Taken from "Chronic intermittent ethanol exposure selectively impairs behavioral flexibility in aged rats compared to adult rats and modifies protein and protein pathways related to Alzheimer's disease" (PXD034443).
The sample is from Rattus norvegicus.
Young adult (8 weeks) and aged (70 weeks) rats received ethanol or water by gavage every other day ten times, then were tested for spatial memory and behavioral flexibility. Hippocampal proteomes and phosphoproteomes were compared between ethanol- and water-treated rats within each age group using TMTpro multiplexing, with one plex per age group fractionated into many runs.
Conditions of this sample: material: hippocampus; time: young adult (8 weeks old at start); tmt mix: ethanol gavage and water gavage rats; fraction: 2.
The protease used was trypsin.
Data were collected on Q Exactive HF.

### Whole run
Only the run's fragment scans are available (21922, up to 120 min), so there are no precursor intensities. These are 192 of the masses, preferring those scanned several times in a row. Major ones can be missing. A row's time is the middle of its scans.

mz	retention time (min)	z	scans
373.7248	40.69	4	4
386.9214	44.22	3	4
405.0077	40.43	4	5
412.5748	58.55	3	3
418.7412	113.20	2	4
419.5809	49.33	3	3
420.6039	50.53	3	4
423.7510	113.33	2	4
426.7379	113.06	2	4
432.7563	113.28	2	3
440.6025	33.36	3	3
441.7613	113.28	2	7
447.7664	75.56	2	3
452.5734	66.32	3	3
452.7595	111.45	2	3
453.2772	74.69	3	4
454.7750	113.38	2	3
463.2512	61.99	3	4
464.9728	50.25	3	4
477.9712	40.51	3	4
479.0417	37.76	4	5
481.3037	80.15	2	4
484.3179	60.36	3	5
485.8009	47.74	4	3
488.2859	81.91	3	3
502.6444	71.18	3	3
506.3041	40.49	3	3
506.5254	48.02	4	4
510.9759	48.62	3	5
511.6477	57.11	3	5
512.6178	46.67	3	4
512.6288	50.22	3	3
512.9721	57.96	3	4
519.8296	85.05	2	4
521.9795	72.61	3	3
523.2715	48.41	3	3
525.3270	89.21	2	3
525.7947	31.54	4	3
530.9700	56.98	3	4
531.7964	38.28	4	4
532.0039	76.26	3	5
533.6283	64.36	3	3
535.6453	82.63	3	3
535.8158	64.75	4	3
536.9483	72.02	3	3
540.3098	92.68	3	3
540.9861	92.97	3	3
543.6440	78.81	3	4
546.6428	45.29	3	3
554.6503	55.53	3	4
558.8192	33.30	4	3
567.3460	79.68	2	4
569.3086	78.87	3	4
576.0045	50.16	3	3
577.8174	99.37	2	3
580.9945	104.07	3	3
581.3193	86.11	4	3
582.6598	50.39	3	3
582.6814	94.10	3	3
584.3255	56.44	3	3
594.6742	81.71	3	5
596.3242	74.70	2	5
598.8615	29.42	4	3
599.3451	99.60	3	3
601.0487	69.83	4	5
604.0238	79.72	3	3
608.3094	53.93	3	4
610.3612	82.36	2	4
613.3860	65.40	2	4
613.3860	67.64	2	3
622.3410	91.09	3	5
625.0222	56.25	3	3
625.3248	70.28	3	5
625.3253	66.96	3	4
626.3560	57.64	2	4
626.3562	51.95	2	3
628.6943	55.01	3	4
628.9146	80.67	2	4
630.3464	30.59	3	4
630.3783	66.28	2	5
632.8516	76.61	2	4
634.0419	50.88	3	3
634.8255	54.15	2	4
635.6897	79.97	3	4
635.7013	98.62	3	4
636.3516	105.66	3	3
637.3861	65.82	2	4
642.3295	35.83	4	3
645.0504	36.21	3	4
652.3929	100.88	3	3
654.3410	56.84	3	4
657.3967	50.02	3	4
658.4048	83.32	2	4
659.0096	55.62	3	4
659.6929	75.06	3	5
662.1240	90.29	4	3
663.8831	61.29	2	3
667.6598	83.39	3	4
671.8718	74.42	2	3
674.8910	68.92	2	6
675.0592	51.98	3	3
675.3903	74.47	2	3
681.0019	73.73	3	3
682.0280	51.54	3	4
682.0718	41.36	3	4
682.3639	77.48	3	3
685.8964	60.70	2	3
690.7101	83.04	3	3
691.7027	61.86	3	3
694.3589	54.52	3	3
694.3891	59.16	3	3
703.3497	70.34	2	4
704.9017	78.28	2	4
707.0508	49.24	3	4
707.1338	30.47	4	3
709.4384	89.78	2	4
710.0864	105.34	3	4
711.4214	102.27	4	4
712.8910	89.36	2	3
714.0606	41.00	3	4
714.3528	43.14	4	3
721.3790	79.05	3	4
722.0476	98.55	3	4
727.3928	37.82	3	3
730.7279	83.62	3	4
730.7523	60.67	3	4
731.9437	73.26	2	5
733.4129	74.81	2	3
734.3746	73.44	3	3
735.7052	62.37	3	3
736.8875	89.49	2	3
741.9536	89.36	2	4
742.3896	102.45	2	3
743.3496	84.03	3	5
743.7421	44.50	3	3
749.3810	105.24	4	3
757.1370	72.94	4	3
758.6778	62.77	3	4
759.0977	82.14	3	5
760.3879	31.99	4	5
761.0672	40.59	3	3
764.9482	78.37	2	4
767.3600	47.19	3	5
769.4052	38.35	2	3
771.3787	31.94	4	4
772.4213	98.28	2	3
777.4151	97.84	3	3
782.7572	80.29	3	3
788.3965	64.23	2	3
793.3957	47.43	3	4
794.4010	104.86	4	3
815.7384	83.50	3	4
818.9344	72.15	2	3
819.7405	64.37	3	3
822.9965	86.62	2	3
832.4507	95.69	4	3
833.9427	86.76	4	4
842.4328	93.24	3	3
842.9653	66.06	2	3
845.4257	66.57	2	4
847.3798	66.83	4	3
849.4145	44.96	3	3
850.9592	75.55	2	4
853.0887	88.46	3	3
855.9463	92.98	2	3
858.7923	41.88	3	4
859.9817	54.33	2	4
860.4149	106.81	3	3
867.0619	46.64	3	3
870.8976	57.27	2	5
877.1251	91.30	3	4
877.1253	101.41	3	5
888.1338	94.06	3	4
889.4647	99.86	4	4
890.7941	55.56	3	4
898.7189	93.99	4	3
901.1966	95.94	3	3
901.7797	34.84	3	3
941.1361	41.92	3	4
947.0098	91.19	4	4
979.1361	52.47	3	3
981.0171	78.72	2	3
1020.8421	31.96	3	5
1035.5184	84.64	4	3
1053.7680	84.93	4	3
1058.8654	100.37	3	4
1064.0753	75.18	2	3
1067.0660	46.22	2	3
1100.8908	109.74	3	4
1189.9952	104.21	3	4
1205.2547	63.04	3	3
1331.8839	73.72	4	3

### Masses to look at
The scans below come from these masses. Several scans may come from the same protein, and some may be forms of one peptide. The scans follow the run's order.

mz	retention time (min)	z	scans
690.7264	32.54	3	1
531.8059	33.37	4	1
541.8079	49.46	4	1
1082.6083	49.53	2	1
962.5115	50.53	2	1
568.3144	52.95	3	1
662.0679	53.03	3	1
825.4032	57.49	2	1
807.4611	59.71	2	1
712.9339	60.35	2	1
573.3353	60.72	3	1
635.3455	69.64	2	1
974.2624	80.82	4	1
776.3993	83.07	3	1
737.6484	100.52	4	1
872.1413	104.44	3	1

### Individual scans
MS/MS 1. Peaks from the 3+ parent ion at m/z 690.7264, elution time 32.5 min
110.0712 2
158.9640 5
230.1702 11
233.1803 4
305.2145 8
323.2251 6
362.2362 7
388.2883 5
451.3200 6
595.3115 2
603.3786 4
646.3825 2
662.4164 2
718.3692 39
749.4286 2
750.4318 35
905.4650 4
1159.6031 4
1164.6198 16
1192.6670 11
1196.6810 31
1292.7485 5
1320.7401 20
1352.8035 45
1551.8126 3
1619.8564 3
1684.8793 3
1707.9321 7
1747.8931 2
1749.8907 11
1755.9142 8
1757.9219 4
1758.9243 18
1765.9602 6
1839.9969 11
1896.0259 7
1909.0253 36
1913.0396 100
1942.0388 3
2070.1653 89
Ion assignments: 2070.1653 = parent, 1352.8035 = y7, 718.3692 = b5, 750.4318 = y4, 1320.7401 = b8, 305.2145 = intact tag, 362.2362 = b1, 451.3200 = y1, 1292.7485 = a8, 603.3786 = internal P[Oxidation]GK[TMTpro], 1619.8564 = b11
Candidate sequences:
- [TMTpro]-GPSGDP[Oxidation]GK[TMTpro]P[Oxidation]GEK[TMTpro] 40%
Source protein: Collagen alpha-2(I) chain (Col1a2, P02466), if the peptide is right

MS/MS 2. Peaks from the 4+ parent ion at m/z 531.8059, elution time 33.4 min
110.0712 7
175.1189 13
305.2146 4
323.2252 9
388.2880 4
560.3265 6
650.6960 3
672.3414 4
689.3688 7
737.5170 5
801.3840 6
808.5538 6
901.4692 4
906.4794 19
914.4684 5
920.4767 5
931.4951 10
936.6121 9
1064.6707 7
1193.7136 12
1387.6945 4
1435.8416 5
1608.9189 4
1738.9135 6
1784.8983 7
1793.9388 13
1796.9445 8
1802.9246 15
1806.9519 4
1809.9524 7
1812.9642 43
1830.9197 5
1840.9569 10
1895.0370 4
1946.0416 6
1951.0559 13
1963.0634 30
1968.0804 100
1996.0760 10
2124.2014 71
Ion assignments: 2124.2014 = parent, 175.1189 = y1, 1193.7136 = b5, 931.4951 = y7, 936.6121 = b3, 689.3688 = y5, 1064.6707 = b4, 808.5538 = b2, 560.3265 = y4, 801.3840 = y6-17, 1435.8416 = b7, 737.5170 = b1, 914.4684 = y7-17, 305.2146 = intact tag, 1387.6945 = y11, 672.3414 = y5-17, 650.6960 = b11^3+
Candidate sequences:
- [TMTpro]-K[TMTpro]AQQELEEQTRR 99%
Source protein: Moesin (Msn, O35763)

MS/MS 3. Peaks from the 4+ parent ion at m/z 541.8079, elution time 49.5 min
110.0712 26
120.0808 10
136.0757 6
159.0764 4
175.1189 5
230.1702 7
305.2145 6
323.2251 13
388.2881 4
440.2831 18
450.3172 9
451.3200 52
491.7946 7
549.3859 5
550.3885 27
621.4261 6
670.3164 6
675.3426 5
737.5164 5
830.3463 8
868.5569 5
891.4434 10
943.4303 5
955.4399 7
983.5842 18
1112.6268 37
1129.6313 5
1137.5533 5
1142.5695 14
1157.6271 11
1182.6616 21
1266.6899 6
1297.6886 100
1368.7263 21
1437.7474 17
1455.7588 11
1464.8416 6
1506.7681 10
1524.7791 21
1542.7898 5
Ion assignments: 451.3200 = y1, 1112.6268 = b4, 550.3885 = y2, 983.5842 = b3, 621.4261 = y3, 305.2145 = intact tag, 868.5569 = b2, 737.5164 = b1
Candidate sequences:
- [TMTpro]-K[TMTpro]MDEADASSAVK[TMTpro] 99%
Source protein: TAR DNA-binding protein 43 (Tardbp, A0A8I6GLU8)

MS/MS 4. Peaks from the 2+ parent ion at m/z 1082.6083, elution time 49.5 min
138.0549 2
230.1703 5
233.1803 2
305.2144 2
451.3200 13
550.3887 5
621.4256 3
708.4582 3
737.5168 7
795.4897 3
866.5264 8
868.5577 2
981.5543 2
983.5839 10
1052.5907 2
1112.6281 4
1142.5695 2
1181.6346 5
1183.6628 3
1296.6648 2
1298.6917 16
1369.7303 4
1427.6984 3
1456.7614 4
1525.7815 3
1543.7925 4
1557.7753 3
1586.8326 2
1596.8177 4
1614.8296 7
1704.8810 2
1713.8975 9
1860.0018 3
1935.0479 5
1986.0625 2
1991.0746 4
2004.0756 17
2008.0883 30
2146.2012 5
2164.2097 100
Same neutral mass as scan 3, at another charge and at about the same time. Shared peaks include scan 3's b1, b2, b3, b4, y1, y2 and y3.
Ion assignments: 2164.2097 = parent, 1298.6917 = b6, 451.3200 = y1, 983.5839 = b3, 1713.8975 = b11, 866.5264 = y6, 737.5168 = b1, 1614.8296 = b10, 550.3887 = y2, 1181.6346 = y9, 1112.6281 = b4, 1369.7303 = b7, 1456.7614 = b8, 1596.8177 = b10-18, 1543.7925 = b9, 1427.6984 = y11, 708.4582 = y4, 795.4897 = y5, 621.4256 = y3, 1525.7815 = b9-18, 1183.6628 = b5, 305.2144 = intact tag, 1052.5907 = y8, 868.5577 = b2, 981.5543 = y7, 1296.6648 = y10, 1586.8326 = a10
Candidate sequences:
- [TMTpro]-K[TMTpro]MDEADASSAVK[TMTpro] 99%
Source protein: TAR DNA-binding protein 43 (Tardbp, A0A8I6GLU8)

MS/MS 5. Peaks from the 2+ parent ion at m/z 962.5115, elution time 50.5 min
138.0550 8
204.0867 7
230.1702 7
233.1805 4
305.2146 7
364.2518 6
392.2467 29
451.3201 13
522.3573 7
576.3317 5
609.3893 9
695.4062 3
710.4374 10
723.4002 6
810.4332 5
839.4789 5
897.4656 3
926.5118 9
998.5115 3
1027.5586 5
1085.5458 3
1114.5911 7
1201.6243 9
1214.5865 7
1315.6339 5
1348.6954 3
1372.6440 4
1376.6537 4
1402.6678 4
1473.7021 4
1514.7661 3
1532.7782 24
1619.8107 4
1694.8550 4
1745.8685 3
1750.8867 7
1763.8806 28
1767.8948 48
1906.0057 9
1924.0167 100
Ion assignments: 1924.0167 = parent, 392.2467 = b1, 1532.7782 = y12, 451.3201 = y1, 710.4374 = y4, 1201.6243 = y9, 926.5118 = y6, 609.3893 = y3, 305.2146 = intact tag, 522.3573 = y2, 1214.5865 = b9, 1114.5911 = y8, 723.4002 = b4, 364.2518 = a1, 1027.5586 = y7, 576.3317 = b3, 1315.6339 = b10, 839.4789 = y5, 810.4332 = b5, 1402.6678 = b11, 1473.7021 = b12, 1348.6954 = y10, 695.4062 = a4, 998.5115 = b7, 897.4656 = b6, 1514.7661 = y12-18, 1085.5458 = b8
Candidate sequences:
- [TMTpro]-SPSFSSTSETSAK[TMTpro] 99%
Source protein: Trafficking protein particle complex subunit 12 (Trappc12, D3ZE49)

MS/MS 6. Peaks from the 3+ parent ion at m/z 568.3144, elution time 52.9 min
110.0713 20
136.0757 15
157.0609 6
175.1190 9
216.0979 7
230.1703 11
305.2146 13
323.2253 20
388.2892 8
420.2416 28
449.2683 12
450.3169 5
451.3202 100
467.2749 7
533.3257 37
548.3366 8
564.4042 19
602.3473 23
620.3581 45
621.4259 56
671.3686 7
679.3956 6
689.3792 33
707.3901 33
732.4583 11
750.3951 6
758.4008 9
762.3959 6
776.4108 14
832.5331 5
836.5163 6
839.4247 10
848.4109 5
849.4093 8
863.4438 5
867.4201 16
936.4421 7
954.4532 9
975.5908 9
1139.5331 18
Ion assignments: 451.3202 = y1, 621.4259 = y3, 620.3581 = b3, 533.3257 = b2, 707.3901 = b4, 689.3792 = b4-18, 420.2416 = b1, 602.3473 = b3-18, 564.4042 = y2, 1139.5331 = b8, 867.4201 = b5, 305.2146 = intact tag, 732.4583 = y4-17, 839.4247 = a5, 954.4532 = b6, 849.4093 = b5-18, 216.0979 = internal SQ, 936.4421 = b6-18, 679.3956 = a4, 836.5163 = y5
Candidate sequences:
- [TMTpro]-DISSC[Carbamidomethyl]SQGIK[TMTpro] 99%
Source protein: TBC1 domain family member 4 (Tbc1d4, D3ZGN0)

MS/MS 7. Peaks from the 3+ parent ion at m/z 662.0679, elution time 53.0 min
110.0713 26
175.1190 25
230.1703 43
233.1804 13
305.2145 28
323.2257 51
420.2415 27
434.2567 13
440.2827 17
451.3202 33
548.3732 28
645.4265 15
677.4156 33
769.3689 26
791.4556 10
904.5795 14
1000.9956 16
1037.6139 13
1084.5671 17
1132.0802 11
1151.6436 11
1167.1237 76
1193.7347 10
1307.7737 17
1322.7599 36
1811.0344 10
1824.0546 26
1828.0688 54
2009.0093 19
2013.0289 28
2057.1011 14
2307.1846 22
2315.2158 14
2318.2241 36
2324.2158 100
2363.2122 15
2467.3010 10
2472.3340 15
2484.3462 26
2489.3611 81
Ion assignments: 677.4156 = y3, 451.3202 = y1, 305.2145 = intact tag, 420.2415 = b1, 1307.7737 = b6, 1193.7347 = b5, 791.4556 = y4
Candidate sequences:
- [TMTpro]-DLK[TMTpro]VENPEK[TMTpro] 90%
Source protein: Ubiquitin conjugation factor E4 (Ube4b, A0A8I6GAW9)

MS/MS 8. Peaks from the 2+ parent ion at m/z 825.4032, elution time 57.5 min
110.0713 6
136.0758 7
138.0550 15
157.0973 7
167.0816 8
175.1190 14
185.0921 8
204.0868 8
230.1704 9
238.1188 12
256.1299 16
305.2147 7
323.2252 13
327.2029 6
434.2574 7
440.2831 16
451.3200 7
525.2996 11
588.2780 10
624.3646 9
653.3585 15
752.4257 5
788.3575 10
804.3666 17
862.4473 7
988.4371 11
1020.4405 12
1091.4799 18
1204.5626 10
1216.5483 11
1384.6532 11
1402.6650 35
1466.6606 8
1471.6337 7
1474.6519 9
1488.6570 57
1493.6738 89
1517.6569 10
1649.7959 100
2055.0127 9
Ion assignments: 1649.7959 = parent, 175.1190 = y1, 1216.5483 = y10, 988.4371 = y8, 788.3575 = y6, 588.2780 = y4, 862.4473 = b5, 136.0758 = Imm-Y, 434.2574 = b1, 305.2147 = intact tag
Candidate sequences:
- [TMTpro]-EVEAEAESYYR 90%
Source protein: Phospholipid phosphatase-related protein type 3 (Plppr3, Q7TMB0)

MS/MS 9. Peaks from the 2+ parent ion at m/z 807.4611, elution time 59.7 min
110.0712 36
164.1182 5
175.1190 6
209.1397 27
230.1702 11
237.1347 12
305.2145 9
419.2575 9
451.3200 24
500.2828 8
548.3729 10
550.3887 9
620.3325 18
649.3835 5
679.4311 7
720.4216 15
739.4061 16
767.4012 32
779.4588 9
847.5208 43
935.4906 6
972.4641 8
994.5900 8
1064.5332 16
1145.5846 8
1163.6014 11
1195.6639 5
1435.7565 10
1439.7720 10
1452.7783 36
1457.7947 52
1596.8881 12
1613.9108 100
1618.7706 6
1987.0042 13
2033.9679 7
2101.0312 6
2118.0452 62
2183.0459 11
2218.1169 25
Ion assignments: 1613.9108 = parent, 847.5208 = y5, 767.4012 = b4, 451.3200 = y1, 620.3325 = b3, 1064.5332 = b7, 739.4061 = a4, 1163.6014 = b8, 550.3887 = y2, 305.2145 = intact tag, 419.2575 = b1, 1145.5846 = b8-18, 994.5900 = y6, 679.4311 = y3, 935.4906 = b6, 1195.6639 = y8
Candidate sequences:
- [TMTpro]-NSNFPAEVK[TMTpro] 99%
Source protein: Dedicator of cytokinesis 10 (Dock10, A0ABK0KZN9)

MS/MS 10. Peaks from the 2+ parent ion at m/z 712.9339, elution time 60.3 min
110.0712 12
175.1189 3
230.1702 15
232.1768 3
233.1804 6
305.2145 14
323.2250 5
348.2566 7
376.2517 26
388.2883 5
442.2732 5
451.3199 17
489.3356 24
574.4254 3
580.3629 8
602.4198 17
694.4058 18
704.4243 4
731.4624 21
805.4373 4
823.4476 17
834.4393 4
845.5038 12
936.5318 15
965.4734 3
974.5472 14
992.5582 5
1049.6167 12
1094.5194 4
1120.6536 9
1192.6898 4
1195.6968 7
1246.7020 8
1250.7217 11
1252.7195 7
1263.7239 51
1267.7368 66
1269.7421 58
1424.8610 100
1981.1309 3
Ion assignments: 1424.8610 = parent, 376.2517 = b1, 489.3356 = b2, 731.4624 = b4, 694.4058 = y3, 602.4198 = b3, 823.4476 = y4, 451.3199 = y1, 936.5318 = y5, 305.2145 = intact tag, 974.5472 = b6, 1049.6167 = y6, 845.5038 = b5, 580.3629 = y2, 348.2566 = a1, 704.4243 = parent-17^2+, 805.4373 = y4-18, 574.4254 = a3
Candidate sequences:
- [TMTpro]-ALLENEK[TMTpro] 99%
Source protein: Moesin (Msn, O35763)

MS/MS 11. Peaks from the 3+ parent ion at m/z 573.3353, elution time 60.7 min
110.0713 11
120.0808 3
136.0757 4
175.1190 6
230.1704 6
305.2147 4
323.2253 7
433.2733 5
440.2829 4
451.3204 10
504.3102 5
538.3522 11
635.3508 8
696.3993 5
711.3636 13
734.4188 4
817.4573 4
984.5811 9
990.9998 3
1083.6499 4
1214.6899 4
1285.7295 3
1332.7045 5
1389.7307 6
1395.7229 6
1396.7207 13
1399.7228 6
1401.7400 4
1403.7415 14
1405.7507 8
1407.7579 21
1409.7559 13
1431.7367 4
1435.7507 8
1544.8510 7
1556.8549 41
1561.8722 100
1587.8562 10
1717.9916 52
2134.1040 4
Ion assignments: 1717.9916 = parent, 451.3204 = y1, 984.5811 = y6, 734.4188 = b3, 817.4573 = b4-18, 305.2147 = intact tag, 120.0808 = Imm-F
Candidate sequences:
- [TMTpro]-LRC[Carbamidomethyl]TFTSPK[TMTpro] 50%
Source protein: Protein wntless homolog (Wls, Q6P689), if the peptide is right

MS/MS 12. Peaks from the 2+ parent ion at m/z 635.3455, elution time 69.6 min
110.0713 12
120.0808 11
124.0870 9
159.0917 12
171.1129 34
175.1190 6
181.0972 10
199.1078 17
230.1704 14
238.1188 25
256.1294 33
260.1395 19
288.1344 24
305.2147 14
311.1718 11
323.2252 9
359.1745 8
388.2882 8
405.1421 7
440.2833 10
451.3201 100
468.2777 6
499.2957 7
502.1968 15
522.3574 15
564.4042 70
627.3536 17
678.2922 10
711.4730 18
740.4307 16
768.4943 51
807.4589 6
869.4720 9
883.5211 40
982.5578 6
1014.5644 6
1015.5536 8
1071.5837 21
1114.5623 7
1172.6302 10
Ion assignments: 451.3201 = y1, 288.1344 = b2, 260.1395 = a2, 740.4307 = y4, 522.3574 = y2, 305.2147 = intact tag, 159.0917 = Imm-W, 869.4720 = y5, 982.5578 = y6
Candidate sequences:
- TWLESMAK[TMTpro] 99%
Source protein: Dedicator of cytokinesis 10 (Dock10, A0ABK0KZN9)

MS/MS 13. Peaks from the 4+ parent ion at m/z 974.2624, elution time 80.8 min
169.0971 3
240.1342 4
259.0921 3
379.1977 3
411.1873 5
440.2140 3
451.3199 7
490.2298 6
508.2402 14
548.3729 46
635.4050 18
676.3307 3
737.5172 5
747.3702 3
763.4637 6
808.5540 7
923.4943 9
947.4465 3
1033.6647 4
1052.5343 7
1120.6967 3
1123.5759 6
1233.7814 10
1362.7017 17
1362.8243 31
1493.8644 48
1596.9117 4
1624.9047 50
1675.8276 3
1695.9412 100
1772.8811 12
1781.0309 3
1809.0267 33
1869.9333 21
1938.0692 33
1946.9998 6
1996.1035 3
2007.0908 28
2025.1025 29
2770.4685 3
Ion assignments: 1695.9412 = b10, 1624.9047 = b9, 1493.8644 = b8, 548.3729 = y2, 1938.0692 = b12, 1809.0267 = b11, 1362.8243 = b7, 2025.1025 = b13, 2007.0908 = b13-18, 1869.9333 = y15, 635.4050 = y3, 1362.7017 = y10, 508.2402 = internal PPPSE, 1772.8811 = y14, 1233.7814 = b6, 923.4943 = y5, 1052.5343 = y6, 808.5540 = b2, 451.3199 = y1, 1123.5759 = y7, 763.4637 = y4, 411.1873 = internal ESPP, 737.5172 = b1, 240.1342 = internal PAA, 1033.6647 = b4, 1596.9117 = a9, 1120.6967 = b5, 1781.0309 = a11, 1675.8276 = y13, 440.2140 = internal PAAAE, 169.0971 = internal AP, 379.1977 = internal SPPP
Candidate sequences:
- [TMTpro]-K[TMTpro]APQSLEMMAIESPPPSEPAAAEC[Carbamidomethyl]QSPK[TMTpro] 99%
Source protein: Caskin-1 (Caskin1, Q8VHK2)

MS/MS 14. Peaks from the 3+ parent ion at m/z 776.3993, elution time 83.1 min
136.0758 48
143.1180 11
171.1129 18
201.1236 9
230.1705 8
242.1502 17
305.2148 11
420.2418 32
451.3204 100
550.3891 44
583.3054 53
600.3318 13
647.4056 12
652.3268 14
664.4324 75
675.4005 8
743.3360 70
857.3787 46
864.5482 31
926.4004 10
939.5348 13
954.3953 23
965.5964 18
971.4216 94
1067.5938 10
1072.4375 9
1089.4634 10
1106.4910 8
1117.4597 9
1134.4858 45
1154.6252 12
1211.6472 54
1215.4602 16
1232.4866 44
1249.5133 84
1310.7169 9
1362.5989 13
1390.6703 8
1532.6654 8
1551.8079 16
Ion assignments: 451.3204 = y1, 971.4216 = b5, 1249.5133 = b7, 664.4324 = y3, 743.3360 = b3, 583.3054 = b2, 136.0758 = Imm-Y, 857.3787 = b4, 1134.4858 = b6, 1232.4866 = b7-17, 550.3891 = y2, 420.2418 = b1, 864.5482 = y5, 954.3953 = b5-17, 965.5964 = y6, 1362.5989 = b8, 647.4056 = y3-17, 305.2148 = intact tag, 201.1236 = internal SL, 1117.4597 = b6-17, 1532.6654 = b10-18, 1106.4910 = a6
Candidate sequences:
- [TMTpro]-DYC[Carbamidomethyl]NNYDLTSLNVK[TMTpro] 99%
Source protein: Caskin-1 (Caskin1, Q8VHK2)

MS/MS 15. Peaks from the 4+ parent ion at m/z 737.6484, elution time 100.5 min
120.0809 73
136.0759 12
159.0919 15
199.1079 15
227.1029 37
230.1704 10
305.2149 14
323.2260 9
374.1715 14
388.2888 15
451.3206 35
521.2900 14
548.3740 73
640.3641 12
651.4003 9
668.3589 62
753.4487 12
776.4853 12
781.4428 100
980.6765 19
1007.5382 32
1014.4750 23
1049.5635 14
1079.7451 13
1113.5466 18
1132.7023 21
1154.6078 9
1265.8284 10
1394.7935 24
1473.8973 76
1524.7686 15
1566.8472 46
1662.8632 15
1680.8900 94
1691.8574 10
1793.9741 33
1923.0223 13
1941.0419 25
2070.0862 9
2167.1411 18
Ion assignments: 781.4428 = b4, 1680.8900 = y12, 120.0809 = Imm-F, 668.3589 = b3, 1566.8472 = y11, 227.1029 = internal PE, 451.3206 = y1, 1793.9741 = y13, 1007.5382 = b6, 1941.0419 = y14, 1394.7935 = y9, 1132.7023 = y7, 2167.1411 = y16, 199.1079 = internal PE-28, 374.1715 = internal PEF, 305.2149 = intact tag, 521.2900 = b2, 1923.0223 = y14-18, 753.4487 = a4, 776.4853 = y4, 640.3641 = a3, 1154.6078 = b7, 2070.0862 = y15
Candidate sequences:
- [TMTpro]-ESFLPEFINGDFDSIRPEVK[TMTpro] 99%
Source protein: Thiamine pyrophosphokinase (Tpk1, A0A9K3Y7A3)

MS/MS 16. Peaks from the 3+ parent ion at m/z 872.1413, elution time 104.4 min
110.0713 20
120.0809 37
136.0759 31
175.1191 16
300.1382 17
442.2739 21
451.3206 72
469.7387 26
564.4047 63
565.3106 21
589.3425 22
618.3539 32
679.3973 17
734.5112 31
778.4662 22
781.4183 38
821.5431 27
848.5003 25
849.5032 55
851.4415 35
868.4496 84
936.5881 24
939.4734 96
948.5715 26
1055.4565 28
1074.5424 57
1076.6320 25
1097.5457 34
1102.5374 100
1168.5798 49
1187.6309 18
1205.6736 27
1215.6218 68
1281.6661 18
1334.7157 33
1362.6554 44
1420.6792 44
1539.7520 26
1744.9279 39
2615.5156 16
Ion assignments: 451.3206 = y1, 564.4047 = y2, 120.0809 = Imm-F, 734.5112 = y4, 136.0759 = Imm-Y, 821.5431 = y5, 469.7387 = b5^2+, 589.3425 = b2, 442.2739 = b1, 110.0713 = Imm-H
Candidate sequences:
- [TMTpro]-HFFSDYLM[Oxidation]GFINSGILK[TMTpro] picked at isotope +1 90%
Source protein: Lymphocyte antigen 6H (Ly6h, F1LNW6)

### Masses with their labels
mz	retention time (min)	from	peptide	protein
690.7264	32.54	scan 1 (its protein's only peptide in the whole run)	[TMTpro]-GPSGDP[Oxidation]GK[TMTpro]P[Oxidation]GEK[TMTpro] (only a guess)	Col1a2, if the peptide is right (rests on one peptide)
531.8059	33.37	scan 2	[TMTpro]-K[TMTpro]AQQELEEQTRR	Msn
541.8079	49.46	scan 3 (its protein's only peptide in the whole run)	[TMTpro]-K[TMTpro]MDEADASSAVK[TMTpro]	Tardbp (rests on one peptide)
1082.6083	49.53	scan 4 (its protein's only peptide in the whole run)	[TMTpro]-K[TMTpro]MDEADASSAVK[TMTpro]	Tardbp (rests on one peptide)
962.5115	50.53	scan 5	[TMTpro]-SPSFSSTSETSAK[TMTpro]	Trappc12
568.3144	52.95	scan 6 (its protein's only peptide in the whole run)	[TMTpro]-DISSC[Carbamidomethyl]SQGIK[TMTpro]	Tbc1d4 (rests on one peptide)
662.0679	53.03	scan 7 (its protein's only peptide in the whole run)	[TMTpro]-DLK[TMTpro]VENPEK[TMTpro]	Ube4b (rests on one peptide)
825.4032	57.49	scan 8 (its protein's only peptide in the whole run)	[TMTpro]-EVEAEAESYYR	Plppr3 (rests on one peptide)
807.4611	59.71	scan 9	[TMTpro]-NSNFPAEVK[TMTpro]	Dock10
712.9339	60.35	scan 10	[TMTpro]-ALLENEK[TMTpro]	Msn
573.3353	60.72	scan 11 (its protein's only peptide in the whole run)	[TMTpro]-LRC[Carbamidomethyl]TFTSPK[TMTpro] (uncertain)	Wls, if the peptide is right (rests on one peptide)
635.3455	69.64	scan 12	TWLESMAK[TMTpro]	Dock10
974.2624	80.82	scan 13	[TMTpro]-K[TMTpro]APQSLEMMAIESPPPSEPAAAEC[Carbamidomethyl]QSPK[TMTpro]	Caskin1
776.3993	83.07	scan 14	[TMTpro]-DYC[Carbamidomethyl]NNYDLTSLNVK[TMTpro]	Caskin1
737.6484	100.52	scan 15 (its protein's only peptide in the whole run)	[TMTpro]-ESFLPEFINGDFDSIRPEVK[TMTpro]	Tpk1 (rests on one peptide)
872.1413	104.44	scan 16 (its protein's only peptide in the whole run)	[TMTpro]-HFFSDYLM[Oxidation]GFINSGILK[TMTpro] picked at isotope +1	Ly6h (rests on one peptide)

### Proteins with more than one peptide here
- Scans 2 and 10: 2 peptides of Moesin (Msn, O35763). These scans cover residues 321-327 and 360-371 of its 577 residues.
- Scans 9 and 12: 2 peptides of Dedicator of cytokinesis 10 (Dock10, A0ABK0KZN9). These scans cover residues 1660-1668 and 1714-1721 of its 2209 residues.
- Scans 13 and 14: 2 peptides of Caskin-1 (Caskin1, Q8VHK2). These scans cover residues 291-304 and 623-650 of its 1430 residues.